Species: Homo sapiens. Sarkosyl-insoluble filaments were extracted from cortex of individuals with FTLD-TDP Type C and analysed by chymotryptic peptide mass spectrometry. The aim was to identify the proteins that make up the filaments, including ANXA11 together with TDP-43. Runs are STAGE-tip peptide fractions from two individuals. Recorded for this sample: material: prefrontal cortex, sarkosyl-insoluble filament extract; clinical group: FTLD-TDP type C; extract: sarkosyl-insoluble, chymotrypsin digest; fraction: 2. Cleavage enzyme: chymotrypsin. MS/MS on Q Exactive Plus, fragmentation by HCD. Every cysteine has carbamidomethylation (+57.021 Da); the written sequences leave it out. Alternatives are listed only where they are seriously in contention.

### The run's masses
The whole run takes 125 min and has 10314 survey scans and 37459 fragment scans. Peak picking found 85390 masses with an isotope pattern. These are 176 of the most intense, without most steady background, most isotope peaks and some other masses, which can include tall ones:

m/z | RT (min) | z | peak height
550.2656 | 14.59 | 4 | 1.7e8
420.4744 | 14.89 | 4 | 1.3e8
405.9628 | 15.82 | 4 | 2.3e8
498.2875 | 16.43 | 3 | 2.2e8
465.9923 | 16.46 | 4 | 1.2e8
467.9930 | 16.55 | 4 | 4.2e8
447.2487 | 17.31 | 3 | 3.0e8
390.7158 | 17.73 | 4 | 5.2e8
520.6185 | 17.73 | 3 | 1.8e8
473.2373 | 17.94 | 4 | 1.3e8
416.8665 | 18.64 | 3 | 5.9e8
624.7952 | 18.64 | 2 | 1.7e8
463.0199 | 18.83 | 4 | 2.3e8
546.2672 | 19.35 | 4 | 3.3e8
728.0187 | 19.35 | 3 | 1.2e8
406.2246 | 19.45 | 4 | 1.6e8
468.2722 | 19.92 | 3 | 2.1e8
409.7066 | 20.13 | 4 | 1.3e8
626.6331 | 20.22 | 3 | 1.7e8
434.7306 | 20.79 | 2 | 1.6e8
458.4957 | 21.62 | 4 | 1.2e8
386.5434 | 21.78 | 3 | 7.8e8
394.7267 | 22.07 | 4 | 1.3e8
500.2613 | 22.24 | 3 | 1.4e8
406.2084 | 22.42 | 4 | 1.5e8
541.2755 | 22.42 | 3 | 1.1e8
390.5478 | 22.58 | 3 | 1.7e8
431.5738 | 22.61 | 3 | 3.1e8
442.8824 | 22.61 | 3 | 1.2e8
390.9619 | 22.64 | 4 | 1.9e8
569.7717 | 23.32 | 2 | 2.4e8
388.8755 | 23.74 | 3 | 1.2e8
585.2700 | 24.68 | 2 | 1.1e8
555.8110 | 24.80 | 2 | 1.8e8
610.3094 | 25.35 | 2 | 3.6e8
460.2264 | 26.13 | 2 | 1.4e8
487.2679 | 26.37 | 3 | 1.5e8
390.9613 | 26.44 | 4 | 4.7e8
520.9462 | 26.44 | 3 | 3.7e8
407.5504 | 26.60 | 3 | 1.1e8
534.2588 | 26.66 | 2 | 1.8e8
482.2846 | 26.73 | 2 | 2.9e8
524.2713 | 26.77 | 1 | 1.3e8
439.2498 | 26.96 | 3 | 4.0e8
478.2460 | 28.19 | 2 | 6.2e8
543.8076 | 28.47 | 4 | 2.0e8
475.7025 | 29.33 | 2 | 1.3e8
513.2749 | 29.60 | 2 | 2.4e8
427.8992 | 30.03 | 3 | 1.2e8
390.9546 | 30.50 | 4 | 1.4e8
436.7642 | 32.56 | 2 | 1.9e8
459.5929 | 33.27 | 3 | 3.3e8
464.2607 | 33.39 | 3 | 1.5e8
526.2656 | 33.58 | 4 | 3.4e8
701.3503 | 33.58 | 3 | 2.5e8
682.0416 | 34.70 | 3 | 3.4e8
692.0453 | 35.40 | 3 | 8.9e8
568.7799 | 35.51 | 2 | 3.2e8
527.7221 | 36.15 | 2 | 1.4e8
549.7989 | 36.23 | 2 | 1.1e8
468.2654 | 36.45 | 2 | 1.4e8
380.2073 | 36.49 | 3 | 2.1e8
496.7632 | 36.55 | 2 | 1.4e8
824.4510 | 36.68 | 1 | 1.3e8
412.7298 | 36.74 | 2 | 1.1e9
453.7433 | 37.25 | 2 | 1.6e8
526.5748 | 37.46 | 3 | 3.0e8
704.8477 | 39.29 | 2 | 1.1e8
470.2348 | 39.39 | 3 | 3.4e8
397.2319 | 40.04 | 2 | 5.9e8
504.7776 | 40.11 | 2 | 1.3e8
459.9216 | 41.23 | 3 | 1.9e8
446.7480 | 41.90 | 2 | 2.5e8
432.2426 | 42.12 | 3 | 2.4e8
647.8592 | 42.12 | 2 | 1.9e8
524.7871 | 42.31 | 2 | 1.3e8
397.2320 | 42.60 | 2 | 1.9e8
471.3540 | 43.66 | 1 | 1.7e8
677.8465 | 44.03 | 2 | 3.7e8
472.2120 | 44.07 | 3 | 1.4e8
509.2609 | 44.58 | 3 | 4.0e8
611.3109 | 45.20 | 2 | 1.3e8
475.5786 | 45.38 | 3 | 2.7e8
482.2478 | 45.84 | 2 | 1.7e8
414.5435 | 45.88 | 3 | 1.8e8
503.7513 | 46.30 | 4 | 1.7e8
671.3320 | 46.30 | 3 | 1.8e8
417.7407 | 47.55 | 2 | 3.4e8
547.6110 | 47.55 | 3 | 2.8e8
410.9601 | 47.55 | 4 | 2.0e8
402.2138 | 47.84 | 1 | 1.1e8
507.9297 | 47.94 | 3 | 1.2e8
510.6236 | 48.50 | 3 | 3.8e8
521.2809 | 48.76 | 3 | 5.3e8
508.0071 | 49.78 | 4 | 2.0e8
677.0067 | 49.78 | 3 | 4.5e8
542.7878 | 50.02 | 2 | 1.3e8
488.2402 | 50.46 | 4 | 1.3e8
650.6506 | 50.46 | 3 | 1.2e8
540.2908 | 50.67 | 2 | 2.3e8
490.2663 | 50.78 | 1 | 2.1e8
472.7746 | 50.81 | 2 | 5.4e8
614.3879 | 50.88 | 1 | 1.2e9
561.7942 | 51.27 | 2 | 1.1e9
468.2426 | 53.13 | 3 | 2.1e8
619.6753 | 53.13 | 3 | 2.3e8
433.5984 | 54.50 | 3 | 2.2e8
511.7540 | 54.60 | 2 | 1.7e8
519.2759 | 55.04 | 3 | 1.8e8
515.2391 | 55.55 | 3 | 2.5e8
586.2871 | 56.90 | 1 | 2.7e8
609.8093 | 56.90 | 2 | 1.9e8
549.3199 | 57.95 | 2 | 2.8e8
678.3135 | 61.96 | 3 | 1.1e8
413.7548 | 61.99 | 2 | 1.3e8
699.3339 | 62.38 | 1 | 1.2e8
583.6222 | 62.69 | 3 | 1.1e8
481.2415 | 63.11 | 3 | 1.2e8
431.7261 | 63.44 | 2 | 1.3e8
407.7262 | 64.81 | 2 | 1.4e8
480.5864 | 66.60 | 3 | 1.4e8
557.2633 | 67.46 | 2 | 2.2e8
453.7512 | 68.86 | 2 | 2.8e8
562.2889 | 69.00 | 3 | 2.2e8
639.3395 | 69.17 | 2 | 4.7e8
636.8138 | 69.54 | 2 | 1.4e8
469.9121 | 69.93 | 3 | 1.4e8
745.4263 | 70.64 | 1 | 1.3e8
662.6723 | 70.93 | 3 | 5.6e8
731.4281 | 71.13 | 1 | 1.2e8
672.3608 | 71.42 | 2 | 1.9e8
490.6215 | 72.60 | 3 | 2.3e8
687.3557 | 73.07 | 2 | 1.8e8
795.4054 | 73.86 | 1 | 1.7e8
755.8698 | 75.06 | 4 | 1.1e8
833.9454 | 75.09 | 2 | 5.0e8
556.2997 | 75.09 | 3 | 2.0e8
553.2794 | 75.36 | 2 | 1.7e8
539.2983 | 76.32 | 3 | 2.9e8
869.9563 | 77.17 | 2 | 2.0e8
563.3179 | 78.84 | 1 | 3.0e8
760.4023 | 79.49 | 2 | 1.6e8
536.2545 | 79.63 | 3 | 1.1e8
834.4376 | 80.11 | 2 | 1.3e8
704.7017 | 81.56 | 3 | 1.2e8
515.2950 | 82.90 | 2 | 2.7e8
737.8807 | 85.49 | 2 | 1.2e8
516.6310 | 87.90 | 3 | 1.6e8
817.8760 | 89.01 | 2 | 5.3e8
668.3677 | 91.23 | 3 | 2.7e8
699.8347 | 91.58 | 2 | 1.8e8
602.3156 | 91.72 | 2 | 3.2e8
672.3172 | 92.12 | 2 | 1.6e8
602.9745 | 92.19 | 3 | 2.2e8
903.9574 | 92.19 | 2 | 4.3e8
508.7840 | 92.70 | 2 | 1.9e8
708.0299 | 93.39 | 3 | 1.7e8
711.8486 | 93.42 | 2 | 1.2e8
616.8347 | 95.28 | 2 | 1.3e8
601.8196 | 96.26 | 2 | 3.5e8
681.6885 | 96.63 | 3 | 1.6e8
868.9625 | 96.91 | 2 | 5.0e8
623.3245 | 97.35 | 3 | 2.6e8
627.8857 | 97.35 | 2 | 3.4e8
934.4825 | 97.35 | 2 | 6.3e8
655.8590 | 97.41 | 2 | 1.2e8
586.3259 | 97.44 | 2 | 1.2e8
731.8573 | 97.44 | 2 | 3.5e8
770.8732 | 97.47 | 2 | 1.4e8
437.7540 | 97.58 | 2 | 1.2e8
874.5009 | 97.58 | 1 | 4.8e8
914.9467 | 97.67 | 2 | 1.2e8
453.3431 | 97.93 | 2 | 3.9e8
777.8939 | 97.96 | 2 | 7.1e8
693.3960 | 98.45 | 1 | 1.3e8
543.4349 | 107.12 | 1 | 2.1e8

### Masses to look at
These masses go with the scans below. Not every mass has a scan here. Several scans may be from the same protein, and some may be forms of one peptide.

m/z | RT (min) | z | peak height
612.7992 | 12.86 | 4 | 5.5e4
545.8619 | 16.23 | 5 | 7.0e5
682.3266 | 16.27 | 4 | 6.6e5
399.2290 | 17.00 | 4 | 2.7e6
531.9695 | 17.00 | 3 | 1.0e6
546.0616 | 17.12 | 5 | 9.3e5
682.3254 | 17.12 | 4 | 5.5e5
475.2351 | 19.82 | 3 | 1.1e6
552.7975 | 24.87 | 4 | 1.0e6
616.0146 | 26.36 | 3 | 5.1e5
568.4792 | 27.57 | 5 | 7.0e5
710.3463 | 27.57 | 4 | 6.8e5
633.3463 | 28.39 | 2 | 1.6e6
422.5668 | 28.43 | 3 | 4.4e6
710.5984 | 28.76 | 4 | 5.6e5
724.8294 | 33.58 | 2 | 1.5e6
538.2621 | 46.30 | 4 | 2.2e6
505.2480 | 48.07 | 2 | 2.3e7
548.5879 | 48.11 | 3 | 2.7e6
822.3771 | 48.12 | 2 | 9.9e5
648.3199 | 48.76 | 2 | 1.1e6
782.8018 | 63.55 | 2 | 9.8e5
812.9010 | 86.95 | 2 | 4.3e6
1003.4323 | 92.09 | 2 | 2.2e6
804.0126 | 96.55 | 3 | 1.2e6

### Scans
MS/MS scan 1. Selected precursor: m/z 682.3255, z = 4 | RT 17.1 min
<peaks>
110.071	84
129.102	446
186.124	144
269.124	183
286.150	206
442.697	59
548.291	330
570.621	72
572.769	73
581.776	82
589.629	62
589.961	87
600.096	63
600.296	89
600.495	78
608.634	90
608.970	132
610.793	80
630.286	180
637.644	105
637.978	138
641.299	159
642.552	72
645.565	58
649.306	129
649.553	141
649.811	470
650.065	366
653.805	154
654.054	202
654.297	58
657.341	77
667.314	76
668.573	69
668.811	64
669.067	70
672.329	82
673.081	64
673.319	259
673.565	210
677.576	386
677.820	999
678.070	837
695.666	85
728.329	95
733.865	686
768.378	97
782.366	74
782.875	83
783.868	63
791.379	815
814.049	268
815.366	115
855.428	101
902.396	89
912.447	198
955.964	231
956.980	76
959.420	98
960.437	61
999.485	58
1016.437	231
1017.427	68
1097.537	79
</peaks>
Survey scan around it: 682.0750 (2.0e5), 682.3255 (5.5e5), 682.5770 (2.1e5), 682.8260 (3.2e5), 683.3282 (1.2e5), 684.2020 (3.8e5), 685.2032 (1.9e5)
Peak assignments:
672.33,y5
548.29,y9++
733.87,y13++
791.38,y14++ +N[+0.9840]
855.43,y15++ +K
570.62,y15+++
589.63,y16+++ +G
912.45,y17++ +G
608.63,y17+++
955.96,y18++ +S
637.64,y18+++
999.49,y19++ +S
695.67,y20+++ +S
814.05,y24+++
610.79,y24++++
649.81,y25++++ +R
286.15,b2 +ER
641.30,b6
728.33,b7 +S
815.37,b8 +S
902.40,b9 +S
959.42,b10 +G
1016.44,b11 +G
572.77,b12++ +K
630.29,b13++ +N[+0.9840]
782.37,y14-H2O++
782.88,y14-NH3++
269.12,b2-NH3
442.70,b9-H2O++
677.58,precursor-H2O++++
677.82,precursor-NH3++++
186.12,GK internal
110.07,immonium H
589.96,y16+++ 13C
608.97,y17+++ 13C
637.98,y18+++ 13C
650.07,y25++++ 13C
678.07,precursor-NH3++++ 13C
Interpretation: ERPSGNSSSGGKN[+0.9840]GQGEPARVRCSHL at M+1 - 90%
Source protein: Peptidyl-prolyl cis-trans isomerase NIMA-interacting 1 (PIN1, Q13526)

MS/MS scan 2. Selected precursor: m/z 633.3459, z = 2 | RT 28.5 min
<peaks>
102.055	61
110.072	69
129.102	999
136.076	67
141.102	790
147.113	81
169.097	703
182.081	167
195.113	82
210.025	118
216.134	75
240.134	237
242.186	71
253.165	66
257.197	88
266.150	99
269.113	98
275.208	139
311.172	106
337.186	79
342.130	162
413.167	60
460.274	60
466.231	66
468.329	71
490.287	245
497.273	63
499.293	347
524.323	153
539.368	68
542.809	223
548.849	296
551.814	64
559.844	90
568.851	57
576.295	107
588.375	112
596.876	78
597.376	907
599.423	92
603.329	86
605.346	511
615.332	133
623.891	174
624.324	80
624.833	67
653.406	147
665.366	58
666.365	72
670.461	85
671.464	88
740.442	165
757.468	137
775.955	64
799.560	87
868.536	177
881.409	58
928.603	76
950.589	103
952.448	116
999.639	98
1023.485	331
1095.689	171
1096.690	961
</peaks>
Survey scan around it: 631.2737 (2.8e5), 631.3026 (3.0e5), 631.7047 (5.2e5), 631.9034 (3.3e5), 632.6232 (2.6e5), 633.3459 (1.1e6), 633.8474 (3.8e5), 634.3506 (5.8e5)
Peak assignments:
182.08,y1 +Y
269.11,y2 +S
468.33,b4
539.37,b5 +A
653.41,b6 +N
740.44,b7 +S
868.54,b8 +K
499.29,b9++ +E
542.81,b10++ +S
253.17,b2-NH3
490.29,b9-H2O++
624.83,precursor-NH3++
102.06,immonium E
136.08,immonium Y
Interpretation: LRVVANSKESY - 99%
Source protein: Large ribosomal subunit protein eL22 (RPL22, P35268)

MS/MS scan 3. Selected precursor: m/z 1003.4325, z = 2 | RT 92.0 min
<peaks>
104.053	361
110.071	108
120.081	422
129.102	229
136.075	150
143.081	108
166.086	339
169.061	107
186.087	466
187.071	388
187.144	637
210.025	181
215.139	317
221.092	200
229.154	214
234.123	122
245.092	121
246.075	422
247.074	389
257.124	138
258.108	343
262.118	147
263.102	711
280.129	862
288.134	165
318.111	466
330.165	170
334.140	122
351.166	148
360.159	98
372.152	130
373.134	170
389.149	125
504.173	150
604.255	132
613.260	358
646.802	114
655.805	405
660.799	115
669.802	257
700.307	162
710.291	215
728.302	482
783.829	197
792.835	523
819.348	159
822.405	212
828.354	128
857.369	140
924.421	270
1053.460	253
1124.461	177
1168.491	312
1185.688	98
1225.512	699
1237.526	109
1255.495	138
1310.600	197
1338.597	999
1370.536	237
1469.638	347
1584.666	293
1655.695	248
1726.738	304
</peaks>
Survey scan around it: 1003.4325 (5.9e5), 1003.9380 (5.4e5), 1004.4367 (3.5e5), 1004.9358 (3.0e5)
Peak assignments:
166.09,y1 +F
280.13,y2 +N
351.17,y3 +A
215.14,b2 +TL
330.17,b3 +D
728.30,b6 +CTH
924.42,b8 +PV
1053.46,b9 +E
1168.49,b10 +D
1225.51,b11 +G
613.26,b11++
1338.60,b12 +I
669.80,b12++
1469.64,b13 +M
1584.67,b14 +D
792.84,b14++
1655.70,b15 +A
828.35,b15++
1726.74,b16 +A
262.12,y2-H2O
263.10,y2-NH3
334.14,y3-NH3
710.29,b6-H2O
604.26,b11-H2O++
660.80,b12-H2O++
783.83,b14-H2O++
819.35,b15-H2O++
187.14,a2
700.31,a6
1310.60,a12
143.08,AA internal
186.09,AN internal
187.07,DA internal
247.07,MD internal
257.12,AAN internal
258.11,DAA internal
318.11,MDA internal
360.16,IMD internal
372.15,DAAN internal
389.15,LDC internal
104.05,immonium M
110.07,immonium H
120.08,immonium F
Interpretation: TLDCTHPVEDGIMDAANF - 99%
Source protein: Large ribosomal subunit protein eL22 (RPL22, P35268)

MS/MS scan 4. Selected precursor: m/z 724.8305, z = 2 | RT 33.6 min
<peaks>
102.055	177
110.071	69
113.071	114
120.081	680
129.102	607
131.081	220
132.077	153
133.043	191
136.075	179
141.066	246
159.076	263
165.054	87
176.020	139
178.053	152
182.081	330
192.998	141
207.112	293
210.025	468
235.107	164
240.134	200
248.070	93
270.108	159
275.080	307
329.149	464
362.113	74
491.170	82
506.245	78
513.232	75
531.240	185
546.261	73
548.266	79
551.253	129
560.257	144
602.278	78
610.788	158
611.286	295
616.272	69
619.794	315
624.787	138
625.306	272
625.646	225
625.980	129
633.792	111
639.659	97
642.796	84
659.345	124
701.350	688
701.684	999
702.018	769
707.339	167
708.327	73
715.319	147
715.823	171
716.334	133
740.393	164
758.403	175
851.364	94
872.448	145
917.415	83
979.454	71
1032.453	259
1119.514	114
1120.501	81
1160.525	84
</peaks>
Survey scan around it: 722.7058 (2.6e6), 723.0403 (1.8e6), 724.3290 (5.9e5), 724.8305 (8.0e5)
Peak assignments:
182.08,y1 +Y
329.15,y2 +F
917.42,y7
1032.45,y8 +D
159.08,b2 +GT
531.24,b5 +EKD
758.40,b7 +KV
872.45,b8 +N
1119.51,b10 +CS
560.26,b10++
633.79,b11++ +F
141.07,b2-H2O
270.11,b3-H2O
513.23,b5-H2O
740.39,b7-H2O
551.25,b10-H2O++
624.79,b11-H2O++
131.08,a2
715.32,precursor-H2O++
715.82,precursor-NH3++
362.11,NCS internal
102.06,immonium E
120.08,immonium F
133.04,immonium C(cam)
136.08,immonium Y
Interpretation: GTEKDKVNCSFY at M+1 - 99%
Source protein: Splicing factor U2AF 35 kDa subunit (U2AF1, Q01081) (or a close relative)

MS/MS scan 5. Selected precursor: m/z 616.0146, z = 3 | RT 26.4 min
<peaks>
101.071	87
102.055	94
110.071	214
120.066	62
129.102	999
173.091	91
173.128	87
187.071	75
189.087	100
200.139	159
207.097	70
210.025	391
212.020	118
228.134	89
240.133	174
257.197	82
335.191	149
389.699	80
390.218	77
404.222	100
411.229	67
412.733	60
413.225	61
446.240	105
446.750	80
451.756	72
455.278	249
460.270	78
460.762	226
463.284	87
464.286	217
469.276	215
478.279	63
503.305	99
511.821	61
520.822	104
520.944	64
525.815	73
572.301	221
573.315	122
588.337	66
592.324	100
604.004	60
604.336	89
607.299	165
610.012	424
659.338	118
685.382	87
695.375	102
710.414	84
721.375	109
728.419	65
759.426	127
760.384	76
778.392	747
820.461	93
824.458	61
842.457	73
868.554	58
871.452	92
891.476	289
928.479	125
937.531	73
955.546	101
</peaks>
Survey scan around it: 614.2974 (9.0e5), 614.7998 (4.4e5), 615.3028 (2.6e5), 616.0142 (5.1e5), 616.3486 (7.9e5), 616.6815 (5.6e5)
Peak assignments:
120.07,y1 +T
207.10,y2 +S
335.19,y3 +K
463.28,y4 +K
592.32,y5 +E
721.38,y6 +E
778.39,y7 +G
389.70,y7++
891.48,y8 +L
446.24,y8++
695.38,y13++
759.43,y14++ +K
728.42,b7
842.46,b8 +N
955.55,b9 +L
478.28,b9++
820.46,b15++
189.09,y2-H2O
760.38,y7-H2O
710.41,b7-H2O
824.46,b8-H2O
412.73,b8-H2O++
413.23,b8-NH3++
937.53,b9-H2O
469.28,b9-H2O++
525.82,b10-H2O++
102.06,a1
173.09,a2
610.01,precursor-H2O+++
187.07,GE internal
200.14,AK internal
228.13,NL internal
257.20,KK internal
Interpretation: EAKKATVNLLGEEKKST - 99%
Source protein: Receptor expression-enhancing protein 5 (REEP5, Q00765)

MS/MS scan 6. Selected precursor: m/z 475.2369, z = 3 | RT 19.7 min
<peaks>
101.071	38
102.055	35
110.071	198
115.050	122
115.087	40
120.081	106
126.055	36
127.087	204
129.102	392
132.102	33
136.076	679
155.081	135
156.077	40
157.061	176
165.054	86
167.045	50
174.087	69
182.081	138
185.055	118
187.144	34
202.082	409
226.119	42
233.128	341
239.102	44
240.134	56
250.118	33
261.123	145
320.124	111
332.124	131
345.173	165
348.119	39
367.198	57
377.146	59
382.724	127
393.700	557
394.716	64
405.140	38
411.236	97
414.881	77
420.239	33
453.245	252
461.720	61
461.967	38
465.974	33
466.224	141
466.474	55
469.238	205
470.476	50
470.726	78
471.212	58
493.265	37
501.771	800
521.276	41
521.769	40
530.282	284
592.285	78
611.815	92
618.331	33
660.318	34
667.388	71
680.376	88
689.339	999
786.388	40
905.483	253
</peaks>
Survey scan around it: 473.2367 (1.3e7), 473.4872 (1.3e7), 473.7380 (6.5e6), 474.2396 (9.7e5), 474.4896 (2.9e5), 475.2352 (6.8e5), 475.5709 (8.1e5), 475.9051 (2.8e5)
Peak assignments:
182.08,y1 +Y
239.10,y2 +G
367.20,y3 +K
680.38,y6 +GKQ
905.48,y8 +PQ
453.25,y8++
501.77,y9++ +P
530.28,y10++ +G
611.82,y11++ +Y
202.08,b2 +SN
521.77,y10-NH3++
660.32,y12-NH3++
185.06,b2-NH3
348.12,b3-NH3
405.14,b4-NH3
174.09,a2
469.24,precursor-H2O+++
411.24,PQGK internal
667.39,PQGKQK internal
101.07,immonium Q
136.08,immonium Y
Interpretation: SNYGPPQGKQKGY - 99%
Source protein: Interleukin enhancer-binding factor 3 (ILF3, Q12906)

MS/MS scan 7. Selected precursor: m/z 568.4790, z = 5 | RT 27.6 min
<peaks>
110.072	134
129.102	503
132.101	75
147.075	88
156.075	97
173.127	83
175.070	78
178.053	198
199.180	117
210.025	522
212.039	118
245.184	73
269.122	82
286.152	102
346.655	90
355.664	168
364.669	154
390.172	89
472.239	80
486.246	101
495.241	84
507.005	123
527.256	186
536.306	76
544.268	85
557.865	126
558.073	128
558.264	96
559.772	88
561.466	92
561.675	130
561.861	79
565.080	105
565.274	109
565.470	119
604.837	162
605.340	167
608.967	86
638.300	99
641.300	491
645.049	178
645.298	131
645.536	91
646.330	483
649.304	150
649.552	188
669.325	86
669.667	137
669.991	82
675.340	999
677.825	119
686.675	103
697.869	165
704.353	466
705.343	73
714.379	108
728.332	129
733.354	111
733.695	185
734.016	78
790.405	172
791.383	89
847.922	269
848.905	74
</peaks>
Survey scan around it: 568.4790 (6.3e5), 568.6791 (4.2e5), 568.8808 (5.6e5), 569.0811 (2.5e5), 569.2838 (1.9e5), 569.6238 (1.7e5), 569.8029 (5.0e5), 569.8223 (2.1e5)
Peak assignments:
132.10,y1 +L
245.18,y2 +L
604.84,y10++
697.87,y12++ +GE
790.41,y14++ +GQ
847.92,y15++ +N[+0.9840]
646.33,y18+++ +GGK
675.34,y19+++ +S
704.35,y20+++ +S
733.35,y21+++ +S
286.15,b2 +ER
527.26,b5 +PSG
641.30,b6 +N
728.33,b7 +S
364.67,b7++
269.12,b2-NH3
355.66,b7-H2O++
147.08,SS-CO internal
175.07,SS internal
110.07,immonium H
605.34,y10++ 13C
733.70,y21+++ 13C
Interpretation: ERPSGNSSSGGKN[+0.9840]GQGEPARVRCSHLL - 90%
Source protein: Peptidyl-prolyl cis-trans isomerase NIMA-interacting 1 (PIN1, Q13526)

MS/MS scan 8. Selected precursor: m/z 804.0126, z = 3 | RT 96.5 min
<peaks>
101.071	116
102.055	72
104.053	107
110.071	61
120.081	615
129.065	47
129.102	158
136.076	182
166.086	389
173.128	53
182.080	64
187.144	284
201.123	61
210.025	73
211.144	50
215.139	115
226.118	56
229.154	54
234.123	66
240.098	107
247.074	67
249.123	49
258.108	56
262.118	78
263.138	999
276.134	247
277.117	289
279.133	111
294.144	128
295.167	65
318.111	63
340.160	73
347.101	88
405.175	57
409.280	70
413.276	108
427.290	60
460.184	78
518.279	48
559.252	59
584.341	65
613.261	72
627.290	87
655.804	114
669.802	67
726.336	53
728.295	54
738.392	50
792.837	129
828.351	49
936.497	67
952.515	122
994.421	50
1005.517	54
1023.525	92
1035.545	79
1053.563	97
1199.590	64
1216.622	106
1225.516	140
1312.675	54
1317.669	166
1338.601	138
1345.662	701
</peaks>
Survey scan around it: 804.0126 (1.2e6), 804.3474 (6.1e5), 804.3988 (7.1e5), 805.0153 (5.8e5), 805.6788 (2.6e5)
Relative to scan 3, the neutral mass is about 404.17 Da heavier. Shared peaks include scan 3's b6, b11, b11++, b12, b12++, b14++, b15++ and y1.
Peak assignments:
166.09,y1 +F
294.14,y2 +Q
215.14,b2 +TL
728.30,b6
1225.52,b11
613.26,b11++
1338.60,b12 +I
669.80,b12++
792.84,b14++ +MD
828.35,b15++ +A
994.42,b18++ +ANF
276.13,y2-H2O
277.12,y2-NH3
405.18,y3-H2O
187.14,a2
258.11,DAA internal
318.11,MDA internal
101.07,immonium Q
102.06,immonium E
104.05,immonium M
110.07,immonium H
120.08,immonium F
Interpretation: TLDCTHPVEDGIMDAANFEQF - 90%
Source protein: Large ribosomal subunit protein eL22 (RPL22, P35268)

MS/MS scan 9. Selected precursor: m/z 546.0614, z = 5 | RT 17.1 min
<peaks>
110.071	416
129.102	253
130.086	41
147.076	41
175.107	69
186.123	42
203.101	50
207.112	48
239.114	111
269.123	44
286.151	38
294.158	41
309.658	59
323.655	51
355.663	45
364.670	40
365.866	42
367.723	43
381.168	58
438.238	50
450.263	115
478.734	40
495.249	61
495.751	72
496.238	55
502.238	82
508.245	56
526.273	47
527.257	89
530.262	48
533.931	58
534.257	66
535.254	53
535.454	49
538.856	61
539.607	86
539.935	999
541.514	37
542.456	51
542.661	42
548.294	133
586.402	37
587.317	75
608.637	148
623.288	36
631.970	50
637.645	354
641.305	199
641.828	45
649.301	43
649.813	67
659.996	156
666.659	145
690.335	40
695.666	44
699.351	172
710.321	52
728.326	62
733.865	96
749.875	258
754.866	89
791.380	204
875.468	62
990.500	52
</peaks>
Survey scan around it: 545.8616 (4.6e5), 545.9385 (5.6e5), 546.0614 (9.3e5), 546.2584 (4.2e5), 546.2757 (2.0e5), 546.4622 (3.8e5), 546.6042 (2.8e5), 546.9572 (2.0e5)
Peak assignments:
548.29,y9++
365.87,y9+++
733.87,y13++
791.38,y14++ +N[+0.9840]
608.64,y17+++ +GGK
637.65,y18+++ +S
666.66,y19+++ +S
695.67,y20+++ +S
286.15,b2 +ER
527.26,b5 +PSG
641.31,b6 +N
728.33,b7 +S
364.67,b7++
269.12,b2-NH3
623.29,b6-H2O
710.32,b7-H2O
355.66,b7-H2O++
542.46,precursor-NH3^5
110.07,immonium H
542.66,precursor-NH3^5 13C
Interpretation: ERPSGNSSSGGKN[+0.9840]GQGEPARVRCSHL at M+1 - 90%
Source protein: Peptidyl-prolyl cis-trans isomerase NIMA-interacting 1 (PIN1, Q13526)

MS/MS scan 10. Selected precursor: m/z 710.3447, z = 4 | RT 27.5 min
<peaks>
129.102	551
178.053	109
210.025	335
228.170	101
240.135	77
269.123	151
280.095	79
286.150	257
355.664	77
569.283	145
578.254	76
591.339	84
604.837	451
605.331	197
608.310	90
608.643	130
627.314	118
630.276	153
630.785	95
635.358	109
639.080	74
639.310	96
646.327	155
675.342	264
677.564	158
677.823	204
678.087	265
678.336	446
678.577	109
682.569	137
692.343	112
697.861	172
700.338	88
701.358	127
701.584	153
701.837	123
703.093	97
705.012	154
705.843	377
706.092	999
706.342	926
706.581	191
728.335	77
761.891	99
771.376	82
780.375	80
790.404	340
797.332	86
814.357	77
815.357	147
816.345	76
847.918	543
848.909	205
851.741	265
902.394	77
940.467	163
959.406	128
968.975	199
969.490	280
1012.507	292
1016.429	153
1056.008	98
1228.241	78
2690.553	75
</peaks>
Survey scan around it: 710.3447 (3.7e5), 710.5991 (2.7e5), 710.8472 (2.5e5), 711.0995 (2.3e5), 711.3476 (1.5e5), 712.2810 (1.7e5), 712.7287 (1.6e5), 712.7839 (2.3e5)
Same neutral mass as scan 7, in a different charge state and at about the same time. Shared peaks include scan 7's b2, b7, y10++, y12++, y14++, y15++, y18+++ and y19+++.
Peak assignments:
604.84,y10++
697.86,y12++ +GE
761.89,y13++ +Q
790.40,y14++ +G
847.92,y15++ +N[+0.9840]
608.31,y16+++ +K
940.47,y17++ +G
627.31,y17+++
968.98,y18++ +G
646.33,y18+++
1012.51,y19++ +S
675.34,y19+++
1056.01,y20++ +S
771.38,y22+++ +NS
851.74,y25+++ +PSG
286.15,b2 +ER
728.34,b7
815.36,b8 +S
902.39,b9 +S
959.41,b10 +G
1016.43,b11 +G
630.28,b13++ +KN[+0.9840]
269.12,b2-NH3
355.66,b7-H2O++
797.33,b8-H2O
705.84,precursor-H2O++++
706.09,precursor-NH3++++
608.64,y16+++ 13C
706.34,precursor-NH3++++ 13C
Interpretation: ERPSGNSSSGGKN[+0.9840]GQGEPARVRCSHLL - 90%
Source protein: Peptidyl-prolyl cis-trans isomerase NIMA-interacting 1 (PIN1, Q13526)

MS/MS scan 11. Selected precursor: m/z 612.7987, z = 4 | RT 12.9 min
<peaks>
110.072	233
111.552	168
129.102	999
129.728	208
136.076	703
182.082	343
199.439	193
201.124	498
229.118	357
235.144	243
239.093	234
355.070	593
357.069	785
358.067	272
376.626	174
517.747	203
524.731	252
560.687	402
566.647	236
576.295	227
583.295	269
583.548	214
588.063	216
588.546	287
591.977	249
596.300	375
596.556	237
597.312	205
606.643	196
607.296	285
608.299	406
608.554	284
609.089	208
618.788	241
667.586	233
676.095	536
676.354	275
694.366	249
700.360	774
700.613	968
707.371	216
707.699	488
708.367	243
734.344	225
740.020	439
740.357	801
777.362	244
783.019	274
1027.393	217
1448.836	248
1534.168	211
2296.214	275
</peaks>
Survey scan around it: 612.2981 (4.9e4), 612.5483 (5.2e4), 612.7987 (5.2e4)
Peak assignments: -
Interpretation: unassigned

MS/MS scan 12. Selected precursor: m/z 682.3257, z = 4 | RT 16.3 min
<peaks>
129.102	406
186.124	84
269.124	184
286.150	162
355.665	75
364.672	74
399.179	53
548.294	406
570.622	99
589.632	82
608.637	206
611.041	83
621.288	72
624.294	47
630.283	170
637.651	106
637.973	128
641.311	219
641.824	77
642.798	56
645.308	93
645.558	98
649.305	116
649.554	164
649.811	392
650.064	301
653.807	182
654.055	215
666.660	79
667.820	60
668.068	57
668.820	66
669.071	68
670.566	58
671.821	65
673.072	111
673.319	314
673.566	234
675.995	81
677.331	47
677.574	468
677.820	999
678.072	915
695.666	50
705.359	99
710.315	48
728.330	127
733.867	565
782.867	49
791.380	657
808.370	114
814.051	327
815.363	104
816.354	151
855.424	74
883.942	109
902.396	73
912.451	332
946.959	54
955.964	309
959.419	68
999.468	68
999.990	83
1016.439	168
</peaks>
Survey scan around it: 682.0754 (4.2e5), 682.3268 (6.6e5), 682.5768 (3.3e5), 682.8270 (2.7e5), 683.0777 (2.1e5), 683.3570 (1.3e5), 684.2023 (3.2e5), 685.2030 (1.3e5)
Peak assignments:
548.29,y9++
705.36,y12++ +QGE
733.87,y13++ +G
791.38,y14++ +N[+0.9840]
855.42,y15++ +K
570.62,y15+++
883.94,y16++ +G
589.63,y16+++
912.45,y17++ +G
608.64,y17+++
955.96,y18++ +S
637.65,y18+++
999.47,y19++ +S
666.66,y19+++
695.67,y20+++ +S
814.05,y24+++
649.81,y25++++ +R
286.15,b2 +ER
641.31,b6
728.33,b7 +S
364.67,b7++
815.36,b8 +S
902.40,b9 +S
959.42,b10 +G
1016.44,b11 +G
630.28,b13++ +KN[+0.9840]
782.87,y14-NH3++
946.96,y18-H2O++
269.12,b2-NH3
710.32,b7-H2O
355.67,b7-H2O++
399.18,b8-H2O++
621.29,b13-H2O++
677.57,precursor-H2O++++
677.82,precursor-NH3++++
186.12,GK internal
650.06,y25++++ 13C
678.07,precursor-NH3++++ 13C
Interpretation: ERPSGNSSSGGKN[+0.9840]GQGEPARVRCSHL at M+1 - 90%
Source protein: Peptidyl-prolyl cis-trans isomerase NIMA-interacting 1 (PIN1, Q13526)

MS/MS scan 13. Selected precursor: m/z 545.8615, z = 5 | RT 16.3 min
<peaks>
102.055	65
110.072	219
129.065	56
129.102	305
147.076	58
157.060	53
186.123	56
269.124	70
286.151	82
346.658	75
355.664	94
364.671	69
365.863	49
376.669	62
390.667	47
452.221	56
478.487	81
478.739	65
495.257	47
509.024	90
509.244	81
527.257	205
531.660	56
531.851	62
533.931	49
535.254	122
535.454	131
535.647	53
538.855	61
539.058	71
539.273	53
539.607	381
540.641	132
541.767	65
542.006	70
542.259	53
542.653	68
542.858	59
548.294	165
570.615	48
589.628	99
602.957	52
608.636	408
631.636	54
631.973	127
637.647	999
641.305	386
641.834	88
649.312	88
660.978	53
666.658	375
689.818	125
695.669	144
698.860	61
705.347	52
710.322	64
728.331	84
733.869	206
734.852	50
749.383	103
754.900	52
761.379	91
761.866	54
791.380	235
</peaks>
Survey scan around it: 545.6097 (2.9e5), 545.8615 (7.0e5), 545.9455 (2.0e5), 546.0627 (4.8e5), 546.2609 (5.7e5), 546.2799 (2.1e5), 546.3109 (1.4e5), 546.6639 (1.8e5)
Against scan 10, the neutral mass is about 113.08 Da lighter. Recurring here: scan 10's b2 and b7. Shifted by that mass, divided by the ion's charge: that scan's y10++ to 548.29 (y9++ here), y14++ to 733.87 (y13++ here), y15++ to 791.38 (y14++ here), y16+++ to 570.62 (y15+++ here), y17+++ to 589.63 (y16+++ here).
Peak assignments:
548.29,y9++
365.86,y9+++
733.87,y13++
791.38,y14++ +N[+0.9840]
570.62,y15+++ +K
589.63,y16+++ +G
608.64,y17+++ +G
637.65,y18+++ +S
666.66,y19+++ +S
695.67,y20+++ +S
286.15,b2 +ER
527.26,b5 +PSG
641.31,b6 +N
728.33,b7 +S
364.67,b7++
269.12,b2-NH3
452.22,b4-H2O
509.24,b5-H2O
710.32,b7-H2O
355.66,b7-H2O++
102.06,a1
542.26,precursor-H2O^5
186.12,GK internal
110.07,immonium H
Interpretation: ERPSGNSSSGGKN[+0.9840]GQGEPARVRCSHL - 90%
Source protein: Peptidyl-prolyl cis-trans isomerase NIMA-interacting 1 (PIN1, Q13526)

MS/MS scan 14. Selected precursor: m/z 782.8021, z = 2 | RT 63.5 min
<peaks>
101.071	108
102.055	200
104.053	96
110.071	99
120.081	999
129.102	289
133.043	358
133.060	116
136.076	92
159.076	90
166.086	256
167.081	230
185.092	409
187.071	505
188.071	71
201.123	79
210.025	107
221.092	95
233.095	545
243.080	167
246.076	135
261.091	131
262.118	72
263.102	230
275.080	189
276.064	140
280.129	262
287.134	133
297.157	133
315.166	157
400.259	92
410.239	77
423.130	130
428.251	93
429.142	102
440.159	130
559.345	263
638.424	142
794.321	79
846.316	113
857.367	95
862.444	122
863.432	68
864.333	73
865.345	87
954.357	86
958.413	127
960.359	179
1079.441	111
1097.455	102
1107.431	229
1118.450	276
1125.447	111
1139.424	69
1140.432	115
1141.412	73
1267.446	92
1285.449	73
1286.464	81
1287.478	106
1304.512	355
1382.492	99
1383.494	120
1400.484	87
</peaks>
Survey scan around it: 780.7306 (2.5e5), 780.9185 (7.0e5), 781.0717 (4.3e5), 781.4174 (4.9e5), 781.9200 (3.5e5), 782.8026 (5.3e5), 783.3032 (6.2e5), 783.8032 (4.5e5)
Peak assignments:
166.09,y1 +F
280.13,y2 +N
440.16,y3 +C
857.37,y7
958.41,y8 +T
1118.45,y9 +C
1304.51,y11 +GE
261.09,b2 +EM
864.33,b7
1125.45,b10 +GGF
262.12,y2-H2O
263.10,y2-NH3
423.13,y3-NH3
1287.48,y11-NH3
243.08,b2-H2O
429.14,b4-H2O
846.32,b7-H2O
960.36,b9-H2O
1107.43,b10-H2O
1382.49,b12-NH3
102.06,a1
233.10,a2
1097.46,a10
159.08,GE-CO internal
187.07,GE internal
275.08,CN internal
104.05,immonium M
120.08,immonium F
133.04,immonium C(cam)
1383.49,b12-NH3 13C
Interpretation: EMGECTRGGFCNF - 99%
Source protein: Splicing factor U2AF 35 kDa subunit (U2AF1, Q01081) (or a close relative)

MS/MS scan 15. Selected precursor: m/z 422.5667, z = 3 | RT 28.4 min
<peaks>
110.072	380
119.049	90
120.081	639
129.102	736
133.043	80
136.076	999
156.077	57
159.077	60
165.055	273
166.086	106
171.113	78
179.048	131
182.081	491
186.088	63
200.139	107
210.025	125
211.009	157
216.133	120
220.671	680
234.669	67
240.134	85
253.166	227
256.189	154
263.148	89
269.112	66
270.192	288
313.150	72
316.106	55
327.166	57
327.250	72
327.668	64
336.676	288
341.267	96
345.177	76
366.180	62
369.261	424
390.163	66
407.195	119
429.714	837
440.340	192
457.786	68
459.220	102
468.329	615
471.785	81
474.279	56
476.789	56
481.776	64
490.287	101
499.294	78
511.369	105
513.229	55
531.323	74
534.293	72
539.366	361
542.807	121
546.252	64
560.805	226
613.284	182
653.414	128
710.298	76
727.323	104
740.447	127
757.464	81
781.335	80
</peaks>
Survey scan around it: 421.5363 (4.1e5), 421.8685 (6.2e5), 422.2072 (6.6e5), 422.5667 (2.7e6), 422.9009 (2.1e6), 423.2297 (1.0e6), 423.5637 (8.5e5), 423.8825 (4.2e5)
Same neutral mass as scan 2, in a different charge state and at about the same time. Recurring here: that scan's b4, b5, b6, b7, b9++, b10++, y1 and y2.
Peak assignments:
182.08,y1 +Y
269.11,y2 +S
613.28,y5 +SKE
727.32,y6 +N
270.19,b2 +LR
369.26,b3 +V
468.33,b4 +V
234.67,b4++
539.37,b5 +A
653.41,b6 +N
740.45,b7 +S
499.29,b9++ +KE
542.81,b10++ +S
710.30,y6-NH3
781.34,y7-NH3
253.17,b2-NH3
490.29,b9-H2O++
534.29,b10-NH3++
341.27,a3
511.37,a5
327.17,SKE-H2O internal
345.18,SKE internal
459.22,NSKE internal
136.08,immonium Y
Interpretation: LRVVANSKESY - 99%
Source protein: Large ribosomal subunit protein eL22 (RPL22, P35268)

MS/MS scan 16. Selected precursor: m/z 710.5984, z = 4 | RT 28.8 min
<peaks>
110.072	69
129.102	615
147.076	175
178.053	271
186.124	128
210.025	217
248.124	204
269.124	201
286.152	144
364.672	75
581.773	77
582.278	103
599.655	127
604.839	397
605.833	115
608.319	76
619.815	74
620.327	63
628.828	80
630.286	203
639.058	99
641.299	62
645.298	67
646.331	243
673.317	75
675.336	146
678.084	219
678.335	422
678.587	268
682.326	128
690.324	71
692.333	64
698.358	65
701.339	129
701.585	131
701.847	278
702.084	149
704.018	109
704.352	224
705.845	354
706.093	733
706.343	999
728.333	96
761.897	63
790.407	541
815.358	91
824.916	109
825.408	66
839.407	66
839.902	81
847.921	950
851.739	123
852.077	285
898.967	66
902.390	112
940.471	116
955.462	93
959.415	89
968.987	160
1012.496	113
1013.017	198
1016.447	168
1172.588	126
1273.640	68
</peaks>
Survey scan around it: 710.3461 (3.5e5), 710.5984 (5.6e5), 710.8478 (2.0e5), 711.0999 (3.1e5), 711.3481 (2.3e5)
Peak assignments:
604.84,y10++
761.90,y13++ +QGE
790.41,y14++ +G
847.92,y15++ +N[+0.9840]
608.32,y16+++ +K
940.47,y17++ +G
968.99,y18++ +G
646.33,y18+++
1012.50,y19++ +S
675.34,y19+++
704.35,y20+++ +S
851.74,y25+++
639.06,y25++++
678.08,y26++++ +R
286.15,b2 +ER
641.30,b6
728.33,b7 +S
364.67,b7++
815.36,b8 +S
902.39,b9 +S
959.42,b10 +G
1016.45,b11 +G
630.29,b13++ +KN[+0.9840]
839.41,y15-NH3++
269.12,b2-NH3
705.85,precursor-H2O++++
706.09,precursor-NH3++++
186.12,GK internal
110.07,immonium H
678.34,y26++++ 13C
678.59,y26++++ 13C2
706.34,precursor-NH3++++ 13C
839.90,y15-NH3++ 13C
852.08,y25+++ 13C
Interpretation: ERPSGNSSSGGKN[+0.9840]GQGEPARVRCSHLL at M+1 - 90%
Source protein: Peptidyl-prolyl cis-trans isomerase NIMA-interacting 1 (PIN1, Q13526)

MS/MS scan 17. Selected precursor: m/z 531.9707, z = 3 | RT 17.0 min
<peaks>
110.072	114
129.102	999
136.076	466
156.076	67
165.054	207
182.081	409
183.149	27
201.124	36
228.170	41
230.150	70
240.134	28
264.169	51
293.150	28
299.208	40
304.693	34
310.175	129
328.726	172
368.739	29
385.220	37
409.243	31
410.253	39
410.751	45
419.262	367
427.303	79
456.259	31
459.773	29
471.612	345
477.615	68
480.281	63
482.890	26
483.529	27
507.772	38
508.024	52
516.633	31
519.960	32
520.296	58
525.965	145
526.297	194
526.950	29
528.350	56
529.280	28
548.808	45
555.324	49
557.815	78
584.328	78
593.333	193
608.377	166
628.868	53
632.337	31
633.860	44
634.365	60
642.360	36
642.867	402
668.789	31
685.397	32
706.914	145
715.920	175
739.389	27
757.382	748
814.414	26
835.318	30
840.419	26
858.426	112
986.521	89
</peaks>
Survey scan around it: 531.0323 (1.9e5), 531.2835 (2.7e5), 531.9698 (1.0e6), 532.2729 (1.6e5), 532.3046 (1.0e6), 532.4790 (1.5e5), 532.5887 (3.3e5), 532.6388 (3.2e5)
Peak assignments:
182.08,y1 +Y
310.18,y2 +K
409.24,y3 +V
480.28,y4 +A
608.38,y5 +K
304.69,y5++
368.74,y6++ +K
419.26,y7++ +T
520.30,y9++ +SD
385.22,b3 +VER
456.26,b4 +A
555.32,b5 +V
642.36,b6 +S
757.38,b7 +D
858.43,b8 +T
986.52,b9 +K
557.82,b10++ +K
593.33,b11++ +A
642.87,b12++ +V
706.91,b13++ +K
293.15,y2-NH3
410.25,y7-H2O++
410.75,y7-NH3++
840.42,b8-H2O
548.81,b10-H2O++
584.33,b11-H2O++
633.86,b12-H2O++
201.12,a2
525.97,precursor-H2O+++
526.30,precursor-NH3+++
228.17,VK internal
230.15,TK internal
299.21,KAV internal
427.30,KKAV internal
136.08,immonium Y
634.37,b12-H2O++ 13C
Interpretation: VERAVSDTKKAVKY - 99%
Source protein: Syntaxin-1A (STX1A, Q16623) (or a close relative)

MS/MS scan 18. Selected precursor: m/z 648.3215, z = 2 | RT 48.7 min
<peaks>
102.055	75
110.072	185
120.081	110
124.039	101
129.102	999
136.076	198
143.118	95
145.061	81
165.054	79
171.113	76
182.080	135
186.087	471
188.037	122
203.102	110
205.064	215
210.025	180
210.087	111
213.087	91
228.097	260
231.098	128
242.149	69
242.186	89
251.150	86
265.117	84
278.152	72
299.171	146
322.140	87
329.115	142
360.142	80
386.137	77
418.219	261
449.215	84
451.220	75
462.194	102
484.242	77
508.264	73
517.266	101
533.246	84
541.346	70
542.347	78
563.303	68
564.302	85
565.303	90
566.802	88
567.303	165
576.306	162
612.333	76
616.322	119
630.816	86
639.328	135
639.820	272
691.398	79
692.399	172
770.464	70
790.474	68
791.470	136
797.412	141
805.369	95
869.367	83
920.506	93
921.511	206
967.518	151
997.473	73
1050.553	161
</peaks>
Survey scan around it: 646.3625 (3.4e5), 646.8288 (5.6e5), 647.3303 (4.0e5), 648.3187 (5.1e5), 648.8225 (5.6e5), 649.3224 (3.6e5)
Peak assignments:
182.08,y1 +Y
329.12,y2 +M[+15.9949]
386.14,y3 +G
869.37,y8
997.47,y9 +K
186.09,b2 +AN
299.17,b3 +I
797.41,b8
967.52,b10 +LG
265.12,y2-CH4SO
322.14,y3-CH4SO
805.37,y8-CH4SO
1050.55,b11-CH4SO
616.32,precursor-CH4SO++
102.06,immonium E
136.08,immonium Y
Interpretation: ANIKPSEGLGM[+15.9949]Y - 90%
Source protein: Connector enhancer of kinase suppressor of ras 2 (CNKSR2, Q8WXI2)

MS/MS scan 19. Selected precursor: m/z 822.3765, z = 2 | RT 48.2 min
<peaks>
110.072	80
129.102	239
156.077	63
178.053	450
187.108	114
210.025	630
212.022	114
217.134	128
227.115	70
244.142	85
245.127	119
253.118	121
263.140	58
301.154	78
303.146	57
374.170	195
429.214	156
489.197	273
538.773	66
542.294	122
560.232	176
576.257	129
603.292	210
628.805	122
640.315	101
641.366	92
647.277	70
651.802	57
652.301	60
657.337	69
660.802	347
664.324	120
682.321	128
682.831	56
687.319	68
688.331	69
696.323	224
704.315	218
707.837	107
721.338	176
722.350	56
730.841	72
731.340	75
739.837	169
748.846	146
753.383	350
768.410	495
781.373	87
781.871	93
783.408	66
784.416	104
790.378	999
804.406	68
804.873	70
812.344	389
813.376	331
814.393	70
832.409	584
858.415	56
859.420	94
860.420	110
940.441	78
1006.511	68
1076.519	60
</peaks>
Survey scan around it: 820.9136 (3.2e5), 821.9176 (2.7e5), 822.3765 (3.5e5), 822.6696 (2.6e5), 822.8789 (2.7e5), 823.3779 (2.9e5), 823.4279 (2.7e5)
Peak assignments:
253.12,y2 +SF
812.34,y7
940.44,y8 +K
244.14,b2 +SR
429.21,b4 +GQ
576.26,b5 +M[+15.9949]
704.32,b6 +Q
832.41,b7 +K
1076.52,b9 +PF
538.77,b9++
603.29,b10++ +E
660.80,b11++ +D
696.32,b12++ +A
739.84,b13++ +S
227.12,b2-NH3
640.32,b6-CH4SO
768.41,b7-CH4SO
814.39,b7-H2O
651.80,b11-H2O++
687.32,b12-H2O++
730.84,b13-H2O++
790.38,precursor-CH4SO++
813.38,precursor-H2O++
374.17,PFE internal
489.20,PFED internal
560.23,PFEDA internal
652.30,b11-H2O++ 13C
731.34,b13-H2O++ 13C
Interpretation: SRGQM[+15.9949]QKPFEDASF - 99%
Source protein: Peptidyl-prolyl cis-trans isomerase NIMA-interacting 1 (PIN1, Q13526)

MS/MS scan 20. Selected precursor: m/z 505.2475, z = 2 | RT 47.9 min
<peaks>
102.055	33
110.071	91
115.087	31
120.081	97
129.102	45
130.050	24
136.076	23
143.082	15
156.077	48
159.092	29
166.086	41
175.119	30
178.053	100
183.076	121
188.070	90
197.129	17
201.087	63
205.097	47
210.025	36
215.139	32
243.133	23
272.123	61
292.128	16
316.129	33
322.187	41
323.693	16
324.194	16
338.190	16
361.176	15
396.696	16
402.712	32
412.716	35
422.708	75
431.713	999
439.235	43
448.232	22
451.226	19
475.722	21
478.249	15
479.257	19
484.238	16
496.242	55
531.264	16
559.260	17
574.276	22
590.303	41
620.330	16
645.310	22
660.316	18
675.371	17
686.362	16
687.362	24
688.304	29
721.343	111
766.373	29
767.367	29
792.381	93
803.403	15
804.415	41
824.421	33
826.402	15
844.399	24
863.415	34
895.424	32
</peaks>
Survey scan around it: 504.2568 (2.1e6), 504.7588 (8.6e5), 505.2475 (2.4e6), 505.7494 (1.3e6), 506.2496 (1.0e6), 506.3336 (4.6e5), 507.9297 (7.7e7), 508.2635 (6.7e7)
Peak assignments:
166.09,y1 +F
322.19,y2 +R
451.23,y3 +E
130.05,b1 +[+42.0106]-S
201.09,b2 +A
272.12,b3 +A
559.26,b5 +MR
688.30,b6 +E
844.40,b7 +R
422.71,b7++
590.30,y4-NH3
721.34,y5-NH3
361.18,y5-NH3++
792.38,y6-NH3
396.70,y6-NH3++
863.42,y7-NH3
183.08,b2-H2O
826.40,b7-H2O
102.06,a1
660.32,a6
496.24,precursor-H2O++
115.09,AA-CO internal
143.08,AA internal
120.08,immonium F
Interpretation: [+42.0106]-SAAMRERF - 95%
Source protein: Receptor expression-enhancing protein 5 (REEP5, Q00765)

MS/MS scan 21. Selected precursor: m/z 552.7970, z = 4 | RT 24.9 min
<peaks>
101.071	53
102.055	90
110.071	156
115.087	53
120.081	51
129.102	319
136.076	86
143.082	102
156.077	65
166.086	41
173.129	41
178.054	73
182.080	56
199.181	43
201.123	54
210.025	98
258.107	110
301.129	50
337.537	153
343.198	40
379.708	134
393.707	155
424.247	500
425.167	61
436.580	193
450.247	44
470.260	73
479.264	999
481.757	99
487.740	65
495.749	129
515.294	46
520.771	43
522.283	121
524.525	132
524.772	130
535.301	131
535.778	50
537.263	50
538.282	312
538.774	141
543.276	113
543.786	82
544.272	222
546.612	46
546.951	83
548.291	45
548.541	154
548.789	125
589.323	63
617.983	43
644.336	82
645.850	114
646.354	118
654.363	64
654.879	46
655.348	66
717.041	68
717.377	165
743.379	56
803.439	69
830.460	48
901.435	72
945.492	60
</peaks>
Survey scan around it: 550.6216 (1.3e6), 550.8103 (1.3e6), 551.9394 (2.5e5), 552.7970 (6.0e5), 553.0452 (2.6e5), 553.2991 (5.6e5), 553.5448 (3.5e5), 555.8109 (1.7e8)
Peak assignments: -
Interpretation: no reliable match

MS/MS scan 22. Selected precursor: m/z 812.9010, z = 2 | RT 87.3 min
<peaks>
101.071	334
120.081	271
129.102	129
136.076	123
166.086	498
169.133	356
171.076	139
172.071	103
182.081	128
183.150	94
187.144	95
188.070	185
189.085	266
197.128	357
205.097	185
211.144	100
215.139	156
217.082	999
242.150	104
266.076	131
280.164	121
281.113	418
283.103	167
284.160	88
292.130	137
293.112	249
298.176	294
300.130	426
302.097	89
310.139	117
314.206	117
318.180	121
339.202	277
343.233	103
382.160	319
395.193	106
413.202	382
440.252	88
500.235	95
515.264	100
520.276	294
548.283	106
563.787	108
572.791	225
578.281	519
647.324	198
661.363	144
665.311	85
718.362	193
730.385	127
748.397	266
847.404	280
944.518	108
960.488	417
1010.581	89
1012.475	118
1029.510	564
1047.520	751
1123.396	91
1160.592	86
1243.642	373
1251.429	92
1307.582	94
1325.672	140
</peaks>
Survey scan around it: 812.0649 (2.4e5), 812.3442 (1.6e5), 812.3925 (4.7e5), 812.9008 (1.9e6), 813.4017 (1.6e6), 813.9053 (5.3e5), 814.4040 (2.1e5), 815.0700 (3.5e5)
Peak assignments:
166.09,y1 +F
281.11,y2 +D
382.16,y3 +T
578.28,y5 +PV
665.31,y6 +S
1325.67,y12
172.07,b2 +NG
300.13,b3 +Q
647.32,b6 +PIH
718.36,b7 +A
847.40,b8 +E
960.49,b9 +L
1047.52,b10 +S
572.79,b11++ +P
1243.64,b12 +V
283.10,b3-NH3
1029.51,b10-H2O
563.79,b11-H2O++
169.13,PV-CO internal
183.15,PI-CO internal
189.09,TD-CO internal
197.13,PV internal
211.14,PI internal
217.08,TD internal
280.16,LSP-H2O internal
284.16,SPV internal
298.18,LSP internal
339.20,QPI internal
413.20,PVTD internal
548.28,PIHAE internal
661.36,PIHAEL internal
101.07,immonium Q
120.08,immonium F
Interpretation: NGQPIHAELSPVTDF - 99%
Source protein: Splicing factor U2AF 35 kDa subunit (U2AF1, Q01081)

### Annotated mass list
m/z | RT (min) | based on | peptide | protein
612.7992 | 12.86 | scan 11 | unlabelled | -
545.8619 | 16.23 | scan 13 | ERPSGNSSSGGKN[+0.9840]GQGEPARVRCSHL | PIN1
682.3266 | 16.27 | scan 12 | ERPSGNSSSGGKN[+0.9840]GQGEPARVRCSHL at M+1 | PIN1
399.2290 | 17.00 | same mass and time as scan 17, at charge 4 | VERAVSDTKKAVKY | STX1A (or a close relative)
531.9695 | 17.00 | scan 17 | VERAVSDTKKAVKY | STX1A (or a close relative)
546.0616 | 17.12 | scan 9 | ERPSGNSSSGGKN[+0.9840]GQGEPARVRCSHL at M+1 | PIN1
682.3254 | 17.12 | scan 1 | ERPSGNSSSGGKN[+0.9840]GQGEPARVRCSHL at M+1 | PIN1
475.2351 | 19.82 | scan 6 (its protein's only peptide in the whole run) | SNYGPPQGKQKGY | ILF3 (rests on one peptide)
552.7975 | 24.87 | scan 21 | unlabelled | -
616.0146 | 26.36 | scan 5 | EAKKATVNLLGEEKKST | REEP5
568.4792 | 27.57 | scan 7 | ERPSGNSSSGGKN[+0.9840]GQGEPARVRCSHLL | PIN1
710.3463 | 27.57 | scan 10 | ERPSGNSSSGGKN[+0.9840]GQGEPARVRCSHLL | PIN1
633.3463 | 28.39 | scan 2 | LRVVANSKESY | RPL22
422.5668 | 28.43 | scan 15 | LRVVANSKESY | RPL22
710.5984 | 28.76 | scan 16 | ERPSGNSSSGGKN[+0.9840]GQGEPARVRCSHLL at M+1 | PIN1
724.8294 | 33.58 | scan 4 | GTEKDKVNCSFY at M+1 | U2AF1 (or a close relative)
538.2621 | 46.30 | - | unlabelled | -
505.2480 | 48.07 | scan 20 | [+42.0106]-SAAMRERF | REEP5
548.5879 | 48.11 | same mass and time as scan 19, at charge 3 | SRGQM[+15.9949]QKPFEDASF | PIN1
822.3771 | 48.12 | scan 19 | SRGQM[+15.9949]QKPFEDASF | PIN1
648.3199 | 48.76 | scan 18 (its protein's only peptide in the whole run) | ANIKPSEGLGM[+15.9949]Y | CNKSR2 (rests on one peptide)
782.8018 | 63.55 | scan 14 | EMGECTRGGFCNF | U2AF1 (or a close relative)
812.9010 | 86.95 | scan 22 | NGQPIHAELSPVTDF | U2AF1
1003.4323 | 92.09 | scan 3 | TLDCTHPVEDGIMDAANF | RPL22
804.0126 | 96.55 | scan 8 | TLDCTHPVEDGIMDAANFEQF | RPL22

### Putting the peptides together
- Scans 1, 7, 9, 10, 12, 13, 16 and 19: 3 peptides of Peptidyl-prolyl cis-trans isomerase NIMA-interacting 1 (PIN1, Q13526). These scans cover residues 35-61 and 126-139 of its 163 residues.
- Scans 2, 3, 8 and 15: 3 peptides of Large ribosomal subunit protein eL22 (RPL22, P35268). These scans cover residues 22-42 and 100-110 of its 128 residues.
- Scans 4, 14 and 22: 3 peptides of Splicing factor U2AF 35 kDa subunit (U2AF1, Q01081). These scans cover residues 10-21, 136-150 and 159-171 of its 240 residues. 2 of the peptides could also come from a close relative.
- Scans 5 and 20: 2 peptides of Receptor expression-enhancing protein 5 (REEP5, Q00765). These scans cover residues 2-9 and 173-189 of its 189 residues.